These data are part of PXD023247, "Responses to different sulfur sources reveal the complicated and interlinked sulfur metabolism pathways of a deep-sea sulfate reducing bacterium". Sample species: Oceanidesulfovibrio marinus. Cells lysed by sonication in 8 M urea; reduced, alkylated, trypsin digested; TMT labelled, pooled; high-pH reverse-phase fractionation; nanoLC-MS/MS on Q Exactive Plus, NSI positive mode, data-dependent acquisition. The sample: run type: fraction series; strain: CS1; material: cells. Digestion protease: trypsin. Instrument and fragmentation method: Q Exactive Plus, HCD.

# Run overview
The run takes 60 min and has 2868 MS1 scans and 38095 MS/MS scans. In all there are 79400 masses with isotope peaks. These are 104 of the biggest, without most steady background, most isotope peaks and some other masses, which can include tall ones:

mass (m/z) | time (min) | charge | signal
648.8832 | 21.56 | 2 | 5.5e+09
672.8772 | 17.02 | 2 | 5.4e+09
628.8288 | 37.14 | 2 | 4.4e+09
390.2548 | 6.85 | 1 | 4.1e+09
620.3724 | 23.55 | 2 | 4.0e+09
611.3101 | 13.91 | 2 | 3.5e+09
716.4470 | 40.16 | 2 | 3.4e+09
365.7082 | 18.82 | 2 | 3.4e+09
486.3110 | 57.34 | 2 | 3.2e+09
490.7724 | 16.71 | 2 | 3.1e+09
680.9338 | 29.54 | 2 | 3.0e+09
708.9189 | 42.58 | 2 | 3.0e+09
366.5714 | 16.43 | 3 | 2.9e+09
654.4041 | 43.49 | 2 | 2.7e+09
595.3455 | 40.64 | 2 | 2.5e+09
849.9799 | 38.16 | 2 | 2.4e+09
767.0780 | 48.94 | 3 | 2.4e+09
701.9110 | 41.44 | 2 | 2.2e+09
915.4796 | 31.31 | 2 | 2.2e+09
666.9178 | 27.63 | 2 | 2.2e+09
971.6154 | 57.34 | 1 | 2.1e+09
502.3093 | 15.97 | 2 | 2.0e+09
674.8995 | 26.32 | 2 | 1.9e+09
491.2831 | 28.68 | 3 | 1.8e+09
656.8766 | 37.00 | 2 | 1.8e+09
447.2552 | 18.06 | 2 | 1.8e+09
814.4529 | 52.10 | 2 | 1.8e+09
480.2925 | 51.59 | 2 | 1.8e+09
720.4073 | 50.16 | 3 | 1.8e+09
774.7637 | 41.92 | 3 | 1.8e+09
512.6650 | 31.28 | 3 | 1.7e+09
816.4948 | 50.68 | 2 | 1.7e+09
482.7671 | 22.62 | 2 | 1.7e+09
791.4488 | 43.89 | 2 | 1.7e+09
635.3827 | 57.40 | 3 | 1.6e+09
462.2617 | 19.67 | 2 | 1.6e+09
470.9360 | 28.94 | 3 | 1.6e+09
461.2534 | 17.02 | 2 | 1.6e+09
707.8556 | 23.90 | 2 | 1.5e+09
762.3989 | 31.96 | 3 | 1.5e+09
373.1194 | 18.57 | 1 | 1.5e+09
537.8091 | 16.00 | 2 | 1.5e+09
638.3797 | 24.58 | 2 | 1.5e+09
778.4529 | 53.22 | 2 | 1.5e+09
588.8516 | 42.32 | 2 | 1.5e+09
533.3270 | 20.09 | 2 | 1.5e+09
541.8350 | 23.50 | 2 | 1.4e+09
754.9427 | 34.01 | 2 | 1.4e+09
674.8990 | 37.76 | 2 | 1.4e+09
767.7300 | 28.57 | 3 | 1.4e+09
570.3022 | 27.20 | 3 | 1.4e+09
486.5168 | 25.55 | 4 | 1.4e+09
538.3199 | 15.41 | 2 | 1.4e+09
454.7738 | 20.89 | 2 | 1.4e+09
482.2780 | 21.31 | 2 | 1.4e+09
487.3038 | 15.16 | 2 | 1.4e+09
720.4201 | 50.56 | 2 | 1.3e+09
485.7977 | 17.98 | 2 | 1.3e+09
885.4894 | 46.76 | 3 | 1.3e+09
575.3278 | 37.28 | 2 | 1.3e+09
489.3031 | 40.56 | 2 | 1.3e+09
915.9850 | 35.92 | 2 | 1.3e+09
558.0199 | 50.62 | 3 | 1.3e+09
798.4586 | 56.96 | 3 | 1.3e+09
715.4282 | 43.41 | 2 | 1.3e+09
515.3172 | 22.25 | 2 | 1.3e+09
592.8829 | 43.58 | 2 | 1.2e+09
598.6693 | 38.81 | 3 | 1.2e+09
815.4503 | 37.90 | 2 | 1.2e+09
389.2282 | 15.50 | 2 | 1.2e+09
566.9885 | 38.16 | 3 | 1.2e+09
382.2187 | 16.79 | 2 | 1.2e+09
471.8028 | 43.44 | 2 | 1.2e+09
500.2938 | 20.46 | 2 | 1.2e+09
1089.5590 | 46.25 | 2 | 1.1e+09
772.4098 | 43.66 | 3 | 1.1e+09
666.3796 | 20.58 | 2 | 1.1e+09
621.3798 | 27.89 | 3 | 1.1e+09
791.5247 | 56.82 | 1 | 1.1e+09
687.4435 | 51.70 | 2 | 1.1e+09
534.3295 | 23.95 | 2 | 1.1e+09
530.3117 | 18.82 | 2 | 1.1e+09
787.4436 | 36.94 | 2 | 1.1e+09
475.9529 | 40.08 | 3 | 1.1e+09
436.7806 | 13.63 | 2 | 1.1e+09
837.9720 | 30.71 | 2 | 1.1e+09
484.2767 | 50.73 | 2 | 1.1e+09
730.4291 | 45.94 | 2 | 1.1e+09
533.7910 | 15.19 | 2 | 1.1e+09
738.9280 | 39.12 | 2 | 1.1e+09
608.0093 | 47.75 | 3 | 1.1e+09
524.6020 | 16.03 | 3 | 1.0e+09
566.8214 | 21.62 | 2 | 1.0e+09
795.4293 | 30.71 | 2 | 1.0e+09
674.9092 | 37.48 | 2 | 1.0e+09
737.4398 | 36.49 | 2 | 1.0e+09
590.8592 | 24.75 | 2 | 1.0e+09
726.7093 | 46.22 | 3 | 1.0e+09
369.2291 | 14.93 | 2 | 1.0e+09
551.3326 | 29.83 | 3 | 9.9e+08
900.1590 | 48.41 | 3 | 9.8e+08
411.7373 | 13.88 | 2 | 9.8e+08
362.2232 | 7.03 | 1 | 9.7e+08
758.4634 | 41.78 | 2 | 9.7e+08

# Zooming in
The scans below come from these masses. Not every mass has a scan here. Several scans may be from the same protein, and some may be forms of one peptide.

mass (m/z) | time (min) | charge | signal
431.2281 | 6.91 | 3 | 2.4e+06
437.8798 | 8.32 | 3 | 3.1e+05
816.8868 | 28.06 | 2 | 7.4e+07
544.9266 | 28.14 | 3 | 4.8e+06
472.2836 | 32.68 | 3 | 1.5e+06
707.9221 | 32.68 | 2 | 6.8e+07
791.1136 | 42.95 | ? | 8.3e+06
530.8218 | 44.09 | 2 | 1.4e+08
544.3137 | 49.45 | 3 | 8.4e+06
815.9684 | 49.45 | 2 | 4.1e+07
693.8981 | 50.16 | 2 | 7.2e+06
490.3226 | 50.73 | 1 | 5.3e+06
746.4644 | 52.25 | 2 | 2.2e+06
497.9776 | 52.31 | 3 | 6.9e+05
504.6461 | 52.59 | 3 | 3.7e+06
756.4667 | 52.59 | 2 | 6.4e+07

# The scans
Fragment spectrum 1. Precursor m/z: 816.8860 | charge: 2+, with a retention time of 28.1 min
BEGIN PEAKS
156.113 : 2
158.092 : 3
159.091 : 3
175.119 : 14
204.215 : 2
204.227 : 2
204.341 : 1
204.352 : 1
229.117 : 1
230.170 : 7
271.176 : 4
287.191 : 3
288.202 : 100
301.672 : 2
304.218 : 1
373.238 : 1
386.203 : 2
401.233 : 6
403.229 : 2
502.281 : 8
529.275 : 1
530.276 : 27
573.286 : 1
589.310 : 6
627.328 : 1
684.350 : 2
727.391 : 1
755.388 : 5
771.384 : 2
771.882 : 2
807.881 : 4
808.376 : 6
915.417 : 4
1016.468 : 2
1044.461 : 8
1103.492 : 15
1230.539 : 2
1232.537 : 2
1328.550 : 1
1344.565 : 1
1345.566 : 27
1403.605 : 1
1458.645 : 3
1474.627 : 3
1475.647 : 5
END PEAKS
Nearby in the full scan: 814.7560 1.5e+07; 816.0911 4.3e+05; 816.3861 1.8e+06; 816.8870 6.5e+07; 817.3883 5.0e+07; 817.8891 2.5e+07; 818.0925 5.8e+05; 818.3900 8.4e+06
Assigned peaks: 175.119 (y1), 288.202 (y2), 403.229 (y3), 589.310 (y4), 1103.492 (y9), 1232.537 (y10), 287.191 (b1), 401.233 (b2), 530.276 (b3), 627.328 (b4), 684.350 (b5), 755.388 (b6), 915.417 (b7), 1044.461 (b8), 1230.539 (b9), 1345.566 (b10), 1458.645 (b11), 158.092 (y1-NH3), 271.176 (y2-NH3), 386.203 (y3-NH3), 1328.550 (b10-NH3), 373.238 (a2), 502.281 (a3), 727.391 (a6), 1016.468 (a8), 807.881 (prec-H2O(2+)), 808.376 (prec-NH3(2+)), 229.117 (internal DL), 159.091 (W immonium), 230.170 (whole tag)
Sequence: (tmt)-GNEPGAC(cam)EWDLR
ID confidence: near certain

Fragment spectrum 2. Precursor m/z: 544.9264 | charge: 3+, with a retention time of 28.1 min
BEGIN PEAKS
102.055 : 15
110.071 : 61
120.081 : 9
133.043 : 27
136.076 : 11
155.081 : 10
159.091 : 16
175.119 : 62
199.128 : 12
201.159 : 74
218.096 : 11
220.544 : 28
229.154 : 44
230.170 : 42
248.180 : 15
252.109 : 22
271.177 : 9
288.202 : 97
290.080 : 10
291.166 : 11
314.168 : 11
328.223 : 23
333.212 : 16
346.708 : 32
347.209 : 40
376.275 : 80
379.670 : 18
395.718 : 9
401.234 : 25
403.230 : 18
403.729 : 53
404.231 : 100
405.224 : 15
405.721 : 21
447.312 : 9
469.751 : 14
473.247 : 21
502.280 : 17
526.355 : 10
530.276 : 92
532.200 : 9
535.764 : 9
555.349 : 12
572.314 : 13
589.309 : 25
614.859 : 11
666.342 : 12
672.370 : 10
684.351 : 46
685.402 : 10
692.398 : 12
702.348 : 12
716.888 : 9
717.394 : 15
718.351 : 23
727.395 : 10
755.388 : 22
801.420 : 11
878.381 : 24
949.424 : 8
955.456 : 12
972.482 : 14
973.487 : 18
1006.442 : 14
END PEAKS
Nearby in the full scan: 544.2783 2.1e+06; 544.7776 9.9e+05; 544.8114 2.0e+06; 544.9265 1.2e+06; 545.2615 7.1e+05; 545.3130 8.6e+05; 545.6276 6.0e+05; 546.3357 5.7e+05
The same neutral mass as scan 1, in a different charge state and at about the same time. Recurring here: that scan's b2, b3, b5, b6, y1, y2, y3 and y4.
Assigned peaks: 175.119 (y1), 288.202 (y2), 403.230 (y3), 589.309 (y4), 718.351 (y5), 878.381 (y6), 949.424 (y7), 1006.442 (y8), 401.234 (b2), 530.276 (b3), 684.351 (b5), 755.388 (b6), 271.177 (y2-NH3), 666.342 (b5-H2O), 502.280 (a3), 727.395 (a6), 102.055 (E immonium), 133.043 (C(cam) immonium), 159.091 (W immonium), 230.170 (whole tag)
Sequence: (tmt)-GNEPGAC(cam)EWDLR
ID confidence: near certain

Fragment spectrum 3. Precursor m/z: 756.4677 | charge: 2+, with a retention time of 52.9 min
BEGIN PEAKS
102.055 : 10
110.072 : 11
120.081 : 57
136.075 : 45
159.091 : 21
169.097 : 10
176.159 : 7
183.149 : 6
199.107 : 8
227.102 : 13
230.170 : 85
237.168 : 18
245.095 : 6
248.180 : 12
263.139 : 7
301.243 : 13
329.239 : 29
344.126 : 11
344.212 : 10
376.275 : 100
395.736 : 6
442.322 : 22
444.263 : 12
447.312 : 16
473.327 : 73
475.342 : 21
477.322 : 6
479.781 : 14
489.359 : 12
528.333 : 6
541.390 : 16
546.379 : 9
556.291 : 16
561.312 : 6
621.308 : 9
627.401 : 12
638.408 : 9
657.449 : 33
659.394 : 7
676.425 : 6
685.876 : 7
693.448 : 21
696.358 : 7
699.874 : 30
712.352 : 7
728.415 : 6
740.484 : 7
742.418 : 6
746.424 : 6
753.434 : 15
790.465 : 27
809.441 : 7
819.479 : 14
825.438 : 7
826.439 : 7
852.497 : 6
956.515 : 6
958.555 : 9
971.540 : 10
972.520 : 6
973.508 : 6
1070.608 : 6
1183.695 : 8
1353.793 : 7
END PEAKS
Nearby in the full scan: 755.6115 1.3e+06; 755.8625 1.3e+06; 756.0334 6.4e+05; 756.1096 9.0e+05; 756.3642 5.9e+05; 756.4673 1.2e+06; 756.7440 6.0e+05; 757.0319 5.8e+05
Assigned peaks: 376.275 (y1), 489.359 (y2), 546.379 (y3), 693.448 (y4), 971.540 (y6), 1070.608 (y7), 1183.695 (y8), 329.239 (b1), 442.322 (b2), 541.390 (b3), 819.479 (b5), 676.425 (y4-NH3), 790.465 (y5-H2O), 395.736 (y5-H2O(2+)), 301.243 (a1), 120.081 (F immonium), 136.075 (Y immonium), 230.170 (whole tag)
Sequence: (tmt)-VLVYDFGIK(tmt)
ID confidence: near certain

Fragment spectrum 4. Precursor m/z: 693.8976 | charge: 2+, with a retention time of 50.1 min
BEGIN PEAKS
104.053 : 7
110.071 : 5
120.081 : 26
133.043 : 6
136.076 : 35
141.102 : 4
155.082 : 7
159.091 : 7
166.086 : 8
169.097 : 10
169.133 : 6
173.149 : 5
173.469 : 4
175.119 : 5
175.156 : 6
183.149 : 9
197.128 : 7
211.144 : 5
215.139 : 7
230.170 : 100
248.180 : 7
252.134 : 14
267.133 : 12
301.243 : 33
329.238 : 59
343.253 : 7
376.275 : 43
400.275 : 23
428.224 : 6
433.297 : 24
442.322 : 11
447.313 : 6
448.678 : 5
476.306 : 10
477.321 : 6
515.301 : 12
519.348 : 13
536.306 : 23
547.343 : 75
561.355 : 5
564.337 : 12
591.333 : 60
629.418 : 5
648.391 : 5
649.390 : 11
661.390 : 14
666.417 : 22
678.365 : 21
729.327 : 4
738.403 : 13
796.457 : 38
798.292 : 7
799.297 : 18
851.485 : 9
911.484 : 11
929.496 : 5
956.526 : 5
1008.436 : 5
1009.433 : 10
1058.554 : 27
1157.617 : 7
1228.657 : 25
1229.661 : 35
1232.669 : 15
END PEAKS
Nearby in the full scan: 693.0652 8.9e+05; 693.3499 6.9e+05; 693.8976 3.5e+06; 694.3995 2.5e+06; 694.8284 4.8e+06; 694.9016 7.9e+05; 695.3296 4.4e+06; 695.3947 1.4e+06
Assigned peaks: 376.275 (y1), 536.306 (y2), 649.390 (y3), 796.457 (y4), 911.484 (y5), 1058.554 (y6), 329.238 (b1), 476.306 (b2), 591.333 (b3), 738.403 (b4), 851.485 (b5), 301.243 (a1), 120.081 (F immonium), 133.043 (C(cam) immonium), 230.170 (whole tag)
Sequence: (tmt)-VFDFIC(cam)K(tmt)
ID confidence: near certain

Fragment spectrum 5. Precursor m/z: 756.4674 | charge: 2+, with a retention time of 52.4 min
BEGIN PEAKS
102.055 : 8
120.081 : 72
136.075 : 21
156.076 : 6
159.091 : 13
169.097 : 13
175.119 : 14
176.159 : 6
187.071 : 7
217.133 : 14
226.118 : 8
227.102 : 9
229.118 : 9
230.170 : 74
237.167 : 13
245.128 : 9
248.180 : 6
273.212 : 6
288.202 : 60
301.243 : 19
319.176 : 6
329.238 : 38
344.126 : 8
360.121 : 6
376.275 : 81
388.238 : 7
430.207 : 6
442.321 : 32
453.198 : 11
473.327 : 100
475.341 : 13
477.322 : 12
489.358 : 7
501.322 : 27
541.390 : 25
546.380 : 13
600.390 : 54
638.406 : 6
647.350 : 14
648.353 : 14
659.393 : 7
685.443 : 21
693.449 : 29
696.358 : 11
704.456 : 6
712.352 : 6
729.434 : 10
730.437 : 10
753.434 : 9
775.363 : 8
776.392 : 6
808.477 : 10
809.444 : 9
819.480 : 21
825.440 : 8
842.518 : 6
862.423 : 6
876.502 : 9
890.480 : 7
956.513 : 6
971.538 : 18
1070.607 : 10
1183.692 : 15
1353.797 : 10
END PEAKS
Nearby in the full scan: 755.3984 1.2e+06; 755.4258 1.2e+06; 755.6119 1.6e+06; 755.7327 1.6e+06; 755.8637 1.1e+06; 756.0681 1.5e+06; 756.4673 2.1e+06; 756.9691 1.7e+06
The same precursor as scan 3. Shared peaks include scan 3's b5, y1, y2, y3, y4, y6, y7 and y8.
Assigned peaks: 376.275 (y1), 489.358 (y2), 546.380 (y3), 693.449 (y4), 808.477 (y5), 971.538 (y6), 1070.607 (y7), 1183.692 (y8), 329.238 (b1), 442.321 (b2), 541.390 (b3), 704.456 (b4), 819.480 (b5), 301.243 (a1), 120.081 (F immonium), 136.075 (Y immonium), 230.170 (whole tag)
Sequence: (tmt)-VLVYDFGIK(tmt)
ID confidence: near certain

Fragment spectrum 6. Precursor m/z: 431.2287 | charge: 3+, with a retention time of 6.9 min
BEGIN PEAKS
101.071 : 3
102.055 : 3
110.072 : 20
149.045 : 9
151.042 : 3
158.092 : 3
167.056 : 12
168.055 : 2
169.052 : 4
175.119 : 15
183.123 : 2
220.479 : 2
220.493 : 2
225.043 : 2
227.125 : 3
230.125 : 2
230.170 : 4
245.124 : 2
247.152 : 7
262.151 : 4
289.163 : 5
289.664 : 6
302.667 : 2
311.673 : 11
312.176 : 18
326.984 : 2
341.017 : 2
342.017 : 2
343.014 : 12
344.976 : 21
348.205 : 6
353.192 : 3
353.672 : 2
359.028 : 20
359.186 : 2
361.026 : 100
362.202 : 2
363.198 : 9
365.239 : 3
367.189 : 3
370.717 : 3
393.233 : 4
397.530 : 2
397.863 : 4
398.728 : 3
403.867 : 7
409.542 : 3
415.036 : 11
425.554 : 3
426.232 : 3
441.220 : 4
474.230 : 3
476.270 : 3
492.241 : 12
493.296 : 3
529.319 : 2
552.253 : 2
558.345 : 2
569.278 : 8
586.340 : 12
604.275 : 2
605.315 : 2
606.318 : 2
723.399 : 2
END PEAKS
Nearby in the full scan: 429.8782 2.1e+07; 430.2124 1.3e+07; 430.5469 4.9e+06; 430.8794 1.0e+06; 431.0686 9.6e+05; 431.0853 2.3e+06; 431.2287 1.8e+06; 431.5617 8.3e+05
Assigned peaks: 175.119 (y1), 312.176 (y2), 441.220 (y3), 569.278 (y4), 353.672 (y5(2+)), 529.319 (b3), 586.340 (b4), 723.399 (b5), 362.202 (b5(2+)), 426.232 (b6(2+)), 158.092 (y1-NH3), 552.253 (y4-NH3), 558.345 (a4), 425.554 (prec-NH3(3+)), 101.071 (Q immonium), 102.055 (E immonium), 110.072 (H immonium), 230.170 (whole tag)
Sequence: (tmt)-LEGGHQEHR
ID confidence: near certain

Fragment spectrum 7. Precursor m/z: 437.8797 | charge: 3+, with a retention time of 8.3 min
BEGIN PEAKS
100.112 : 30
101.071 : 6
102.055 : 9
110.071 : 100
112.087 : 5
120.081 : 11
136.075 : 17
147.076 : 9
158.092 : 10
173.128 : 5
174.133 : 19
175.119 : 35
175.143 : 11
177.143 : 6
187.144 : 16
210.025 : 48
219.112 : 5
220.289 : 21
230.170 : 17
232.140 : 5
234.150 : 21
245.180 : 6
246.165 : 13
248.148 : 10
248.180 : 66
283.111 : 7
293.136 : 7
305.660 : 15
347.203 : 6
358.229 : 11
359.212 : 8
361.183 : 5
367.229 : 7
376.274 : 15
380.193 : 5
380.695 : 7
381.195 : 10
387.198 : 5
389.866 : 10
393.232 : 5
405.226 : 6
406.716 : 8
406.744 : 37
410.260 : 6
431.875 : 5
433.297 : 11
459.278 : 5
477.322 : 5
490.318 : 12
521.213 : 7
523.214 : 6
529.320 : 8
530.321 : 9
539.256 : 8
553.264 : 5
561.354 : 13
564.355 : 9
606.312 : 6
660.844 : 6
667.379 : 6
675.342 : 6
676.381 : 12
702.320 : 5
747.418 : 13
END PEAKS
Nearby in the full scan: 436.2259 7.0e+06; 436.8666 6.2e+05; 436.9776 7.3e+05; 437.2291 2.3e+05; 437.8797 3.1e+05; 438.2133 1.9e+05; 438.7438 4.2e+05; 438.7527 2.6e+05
Assigned peaks: 175.119 (y1), 539.256 (y4), 702.320 (y5), 358.229 (b2), 248.148 (b3(2+)), 305.660 (b4(2+)), 158.092 (y1-NH3), 431.875 (prec-H2O(3+)), 110.071 (H immonium), 112.087 (R-NH3 immonium), 136.075 (Y immonium), 230.170 (whole tag)
Sequence: (tmt)-AGHDYNYSR
ID confidence: near certain

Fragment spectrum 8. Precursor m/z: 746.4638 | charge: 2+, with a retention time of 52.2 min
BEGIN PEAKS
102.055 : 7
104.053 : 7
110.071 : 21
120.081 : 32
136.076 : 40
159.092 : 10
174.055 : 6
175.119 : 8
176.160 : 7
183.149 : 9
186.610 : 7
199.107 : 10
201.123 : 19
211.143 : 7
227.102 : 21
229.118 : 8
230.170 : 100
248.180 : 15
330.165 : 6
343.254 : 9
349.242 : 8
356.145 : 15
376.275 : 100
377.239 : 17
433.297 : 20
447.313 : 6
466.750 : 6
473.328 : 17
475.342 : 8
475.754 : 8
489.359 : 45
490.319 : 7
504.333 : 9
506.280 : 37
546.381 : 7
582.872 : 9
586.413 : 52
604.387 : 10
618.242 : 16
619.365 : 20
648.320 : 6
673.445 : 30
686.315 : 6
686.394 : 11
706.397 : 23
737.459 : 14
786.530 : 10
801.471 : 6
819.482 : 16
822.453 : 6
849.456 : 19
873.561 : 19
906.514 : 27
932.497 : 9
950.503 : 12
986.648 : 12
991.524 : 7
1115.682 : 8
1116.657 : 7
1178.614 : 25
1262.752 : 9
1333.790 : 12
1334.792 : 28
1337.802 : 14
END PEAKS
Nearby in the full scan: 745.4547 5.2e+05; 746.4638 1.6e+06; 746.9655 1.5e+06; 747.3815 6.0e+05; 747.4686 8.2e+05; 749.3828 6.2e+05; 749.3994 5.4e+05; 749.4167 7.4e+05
Assigned peaks: 376.275 (y1), 489.359 (y2), 586.413 (y3), 673.445 (y4), 786.530 (y5), 873.561 (y6), 986.648 (y7), 1115.682 (y8), 377.239 (b1), 506.280 (b2), 619.365 (b3), 706.397 (b4), 819.482 (b5), 906.514 (b6), 1116.657 (b8), 801.471 (b5-H2O), 349.242 (a1), 737.459 (prec-H2O(2+)), 183.149 (internal PL-CO), 201.123 (internal LS), 211.143 (internal PL), 330.165 (internal ELS), 102.055 (E immonium), 120.081 (F immonium), 230.170 (whole tag)
Sequence: (tmt)-FELSLSPLK(tmt)
ID confidence: near certain

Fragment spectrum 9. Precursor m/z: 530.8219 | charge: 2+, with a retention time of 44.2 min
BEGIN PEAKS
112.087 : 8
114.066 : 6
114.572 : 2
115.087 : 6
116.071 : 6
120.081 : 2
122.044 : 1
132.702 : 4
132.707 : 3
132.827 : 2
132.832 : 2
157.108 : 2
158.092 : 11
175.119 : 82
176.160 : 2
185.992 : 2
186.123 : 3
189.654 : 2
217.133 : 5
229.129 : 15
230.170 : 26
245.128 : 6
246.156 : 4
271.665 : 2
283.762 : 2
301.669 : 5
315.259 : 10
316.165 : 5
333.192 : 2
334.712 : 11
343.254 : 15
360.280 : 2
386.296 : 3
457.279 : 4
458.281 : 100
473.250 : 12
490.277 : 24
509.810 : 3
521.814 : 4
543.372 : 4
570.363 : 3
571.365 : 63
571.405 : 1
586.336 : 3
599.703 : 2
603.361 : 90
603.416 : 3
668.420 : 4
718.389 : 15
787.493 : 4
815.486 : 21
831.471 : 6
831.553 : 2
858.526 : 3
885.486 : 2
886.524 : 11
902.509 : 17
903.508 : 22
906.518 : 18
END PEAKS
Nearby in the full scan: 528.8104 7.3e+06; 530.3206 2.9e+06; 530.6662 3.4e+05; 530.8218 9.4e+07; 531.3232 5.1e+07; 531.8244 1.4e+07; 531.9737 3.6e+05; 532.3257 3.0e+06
Assigned peaks: 175.119 (y1), 246.156 (y2), 490.277 (y4), 603.361 (y5), 718.389 (y6), 343.254 (b1), 458.281 (b2), 571.365 (b3), 668.420 (b4), 815.486 (b5), 886.524 (b6), 157.108 (y1-H2O), 158.092 (y1-NH3), 229.129 (y2-NH3), 473.250 (y4-NH3), 586.336 (y5-NH3), 315.259 (a1), 543.372 (a3), 787.493 (a5), 858.526 (a6), 521.814 (prec-H2O(2+)), 217.133 (internal PF-CO), 245.128 (internal PF), 316.165 (internal PFA), 112.087 (R-NH3 immonium), 120.081 (F immonium), 230.170 (whole tag)
Sequence: (tmt)-LDIPFAR
ID confidence: near certain

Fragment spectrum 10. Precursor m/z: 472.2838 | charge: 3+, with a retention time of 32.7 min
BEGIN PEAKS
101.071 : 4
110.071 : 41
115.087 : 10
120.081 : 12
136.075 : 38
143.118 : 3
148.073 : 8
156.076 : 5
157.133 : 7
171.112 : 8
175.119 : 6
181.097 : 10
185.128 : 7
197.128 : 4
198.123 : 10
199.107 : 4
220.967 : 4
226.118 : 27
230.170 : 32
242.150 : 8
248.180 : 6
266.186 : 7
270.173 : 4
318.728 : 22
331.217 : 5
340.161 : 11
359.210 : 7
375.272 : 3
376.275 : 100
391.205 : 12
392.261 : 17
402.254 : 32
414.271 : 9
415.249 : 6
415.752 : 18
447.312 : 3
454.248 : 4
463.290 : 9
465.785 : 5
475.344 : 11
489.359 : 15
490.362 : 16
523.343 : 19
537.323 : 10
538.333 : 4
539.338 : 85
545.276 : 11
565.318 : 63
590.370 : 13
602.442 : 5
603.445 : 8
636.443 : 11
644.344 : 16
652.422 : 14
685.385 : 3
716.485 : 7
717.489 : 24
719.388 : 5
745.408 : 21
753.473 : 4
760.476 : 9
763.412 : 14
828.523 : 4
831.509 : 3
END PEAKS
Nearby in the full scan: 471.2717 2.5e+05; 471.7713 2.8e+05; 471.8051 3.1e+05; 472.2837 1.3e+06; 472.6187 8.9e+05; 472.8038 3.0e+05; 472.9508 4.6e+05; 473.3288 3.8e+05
Assigned peaks: 376.275 (y1), 539.338 (y2), 270.173 (y2(2+)), 652.422 (y3), 753.473 (y4), 331.217 (b1), 402.254 (b2), 565.318 (b3), 763.412 (b5), 745.408 (b5-H2O), 537.323 (a3), 171.112 (internal PT-CO), 181.097 (internal PT-H2O), 199.107 (internal PT), 136.075 (Y immonium), 230.170 (whole tag)
Sequence: (tmt)-TAYPTIYK(tmt)
ID confidence: near certain

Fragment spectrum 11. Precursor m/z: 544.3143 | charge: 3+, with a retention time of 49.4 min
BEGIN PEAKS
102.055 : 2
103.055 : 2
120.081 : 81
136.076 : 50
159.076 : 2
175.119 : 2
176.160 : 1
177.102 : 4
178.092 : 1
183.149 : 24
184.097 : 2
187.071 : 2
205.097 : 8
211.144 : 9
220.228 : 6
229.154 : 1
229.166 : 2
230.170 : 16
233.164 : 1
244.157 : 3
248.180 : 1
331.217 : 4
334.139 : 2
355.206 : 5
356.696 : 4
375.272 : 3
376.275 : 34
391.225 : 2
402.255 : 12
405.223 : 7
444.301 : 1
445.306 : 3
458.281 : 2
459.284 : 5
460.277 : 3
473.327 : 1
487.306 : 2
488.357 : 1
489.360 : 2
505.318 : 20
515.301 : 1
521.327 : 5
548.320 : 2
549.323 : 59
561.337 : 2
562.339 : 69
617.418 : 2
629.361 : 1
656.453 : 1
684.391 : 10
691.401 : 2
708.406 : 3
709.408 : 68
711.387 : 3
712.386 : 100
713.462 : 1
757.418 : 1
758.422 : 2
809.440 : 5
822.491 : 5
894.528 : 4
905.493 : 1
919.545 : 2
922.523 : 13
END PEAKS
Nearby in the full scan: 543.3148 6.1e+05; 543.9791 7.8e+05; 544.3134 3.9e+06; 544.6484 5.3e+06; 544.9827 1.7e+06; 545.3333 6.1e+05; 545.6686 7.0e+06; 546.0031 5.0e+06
Assigned peaks: 376.275 (y1), 505.318 (y2), 562.339 (y3), 709.408 (y4), 355.206 (y4(2+)), 822.491 (y5), 919.545 (y6), 460.277 (y6(2+)), 331.217 (b1), 402.255 (b2), 549.323 (b3), 712.386 (b4), 809.440 (b5), 922.523 (b6), 487.306 (y2-H2O), 244.157 (y2-H2O(2+)), 691.401 (y4-H2O), 521.327 (a3), 684.391 (a4), 894.528 (a6), 159.076 (internal GE-CO), 177.102 (internal FG-CO), 183.149 (internal PI-CO), 187.071 (internal GE), 205.097 (internal FG), 211.144 (internal PI), 334.139 (internal FGE), 102.055 (E immonium), 120.081 (F immonium), 136.076 (Y immonium), 230.170 (whole tag)
Sequence: (tmt)-TAFYPIFGEK(tmt)
ID confidence: near certain

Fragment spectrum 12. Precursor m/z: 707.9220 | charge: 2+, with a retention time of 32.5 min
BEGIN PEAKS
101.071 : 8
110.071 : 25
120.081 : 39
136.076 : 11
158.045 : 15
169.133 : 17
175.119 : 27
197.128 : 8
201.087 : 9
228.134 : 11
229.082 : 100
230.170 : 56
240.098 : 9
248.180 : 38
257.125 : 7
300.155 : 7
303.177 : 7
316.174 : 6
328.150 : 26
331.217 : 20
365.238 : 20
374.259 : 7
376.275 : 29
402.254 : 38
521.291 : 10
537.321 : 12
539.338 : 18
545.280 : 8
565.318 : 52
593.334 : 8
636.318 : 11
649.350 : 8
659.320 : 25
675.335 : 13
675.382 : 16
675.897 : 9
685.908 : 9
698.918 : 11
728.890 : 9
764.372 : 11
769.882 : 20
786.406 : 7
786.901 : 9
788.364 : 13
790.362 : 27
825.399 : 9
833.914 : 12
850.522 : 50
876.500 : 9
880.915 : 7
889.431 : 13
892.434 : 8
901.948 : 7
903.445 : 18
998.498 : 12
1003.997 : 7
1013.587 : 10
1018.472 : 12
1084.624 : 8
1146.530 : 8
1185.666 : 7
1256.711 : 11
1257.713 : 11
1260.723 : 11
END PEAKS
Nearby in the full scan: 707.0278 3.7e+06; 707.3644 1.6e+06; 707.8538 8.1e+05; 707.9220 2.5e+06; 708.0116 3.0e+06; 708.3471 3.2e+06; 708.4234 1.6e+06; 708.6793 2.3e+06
The same neutral mass as scan 10, in a different charge state and at about the same time. Recurring here: that scan's b1, b2, b3, y1 and y2.
Assigned peaks: 376.275 (y1), 539.338 (y2), 850.522 (y5), 1013.587 (y6), 1084.624 (y7), 331.217 (b1), 402.254 (b2), 565.318 (b3), 876.500 (b6), 374.259 (a2), 537.321 (a3), 698.918 (prec-H2O(2+)), 136.076 (Y immonium), 230.170 (whole tag)
Sequence: (tmt)-TAYPTIYK(tmt)
ID confidence: near certain

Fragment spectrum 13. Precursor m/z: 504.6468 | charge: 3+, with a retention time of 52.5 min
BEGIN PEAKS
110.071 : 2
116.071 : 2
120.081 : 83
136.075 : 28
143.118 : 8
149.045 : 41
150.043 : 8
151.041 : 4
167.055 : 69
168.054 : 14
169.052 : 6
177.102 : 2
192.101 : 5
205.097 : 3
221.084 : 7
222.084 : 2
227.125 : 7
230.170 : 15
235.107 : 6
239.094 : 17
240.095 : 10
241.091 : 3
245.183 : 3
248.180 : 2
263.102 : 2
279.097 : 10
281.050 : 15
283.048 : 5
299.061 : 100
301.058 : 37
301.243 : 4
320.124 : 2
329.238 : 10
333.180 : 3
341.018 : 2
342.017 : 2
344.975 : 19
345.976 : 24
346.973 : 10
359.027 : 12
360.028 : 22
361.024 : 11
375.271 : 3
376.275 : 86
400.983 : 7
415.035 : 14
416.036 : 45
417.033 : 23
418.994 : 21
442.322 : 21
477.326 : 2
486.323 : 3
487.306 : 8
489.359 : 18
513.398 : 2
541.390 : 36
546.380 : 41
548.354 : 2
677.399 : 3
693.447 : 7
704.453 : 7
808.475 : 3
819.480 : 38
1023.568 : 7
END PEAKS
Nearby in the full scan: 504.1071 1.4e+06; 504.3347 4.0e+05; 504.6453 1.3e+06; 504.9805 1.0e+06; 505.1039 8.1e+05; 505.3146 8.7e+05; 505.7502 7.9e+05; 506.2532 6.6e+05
The same neutral mass as scan 5, in a different charge state and at about the same time. Recurring here: that scan's b3, b4, b5, y1, y2, y3, y4 and y5.
Assigned peaks: 376.275 (y1), 489.359 (y2), 245.183 (y2(2+)), 546.380 (y3), 693.447 (y4), 808.475 (y5), 329.238 (b1), 442.322 (b2), 541.390 (b3), 704.453 (b4), 819.480 (b5), 1023.568 (b7), 301.243 (a1), 513.398 (a3), 320.124 (internal DFG), 120.081 (F immonium), 136.075 (Y immonium), 230.170 (whole tag)
Sequence: (tmt)-VLVYDFGIK(tmt)
ID confidence: near certain

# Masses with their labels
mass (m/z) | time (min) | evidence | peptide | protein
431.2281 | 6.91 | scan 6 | (tmt)-LEGGHQEHR | nadB
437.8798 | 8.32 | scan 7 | (tmt)-AGHDYNYSR | nadB
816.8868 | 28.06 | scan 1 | (tmt)-GNEPGAC(cam)EWDLR | nadB
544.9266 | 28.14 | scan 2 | (tmt)-GNEPGAC(cam)EWDLR | nadB
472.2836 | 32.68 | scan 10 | (tmt)-TAYPTIYK(tmt) | nadB
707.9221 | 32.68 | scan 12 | (tmt)-TAYPTIYK(tmt) | nadB
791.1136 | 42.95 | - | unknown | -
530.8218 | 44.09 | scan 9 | (tmt)-LDIPFAR | nadB
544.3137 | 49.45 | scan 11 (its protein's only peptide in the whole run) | (tmt)-TAFYPIFGEK(tmt) | BCCT family transporter (A0A6P1ZCM1) (rests on one peptide)
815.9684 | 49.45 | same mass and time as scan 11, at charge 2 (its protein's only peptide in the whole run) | (tmt)-TAFYPIFGEK(tmt) | BCCT family transporter (A0A6P1ZCM1) (rests on one peptide)
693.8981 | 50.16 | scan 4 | (tmt)-VFDFIC(cam)K(tmt) | histidine kinase (A0ABX6NI55)
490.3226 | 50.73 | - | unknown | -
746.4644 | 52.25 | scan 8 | (tmt)-FELSLSPLK(tmt) | histidine kinase (A0ABX6NI55)
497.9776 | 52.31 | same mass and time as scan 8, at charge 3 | (tmt)-FELSLSPLK(tmt) | histidine kinase (A0ABX6NI55)
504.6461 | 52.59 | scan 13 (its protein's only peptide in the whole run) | (tmt)-VLVYDFGIK(tmt) | carA (rests on one peptide)
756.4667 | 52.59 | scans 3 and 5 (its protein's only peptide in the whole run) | (tmt)-VLVYDFGIK(tmt) | carA (rests on one peptide)

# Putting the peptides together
- Scans 1, 2, 6, 7, 9, 10 and 12: 5 peptides of L-aspartate oxidase (nadB, A0ABX6NBU5). These scans cover residues 73-81, 102-129 and 333-340 of its 534 residues.
- Scans 4 and 8: 2 peptides of histidine kinase (E8L03_10700, A0ABX6NI55). These scans cover residues 310-318 and 436-442 of its 736 residues.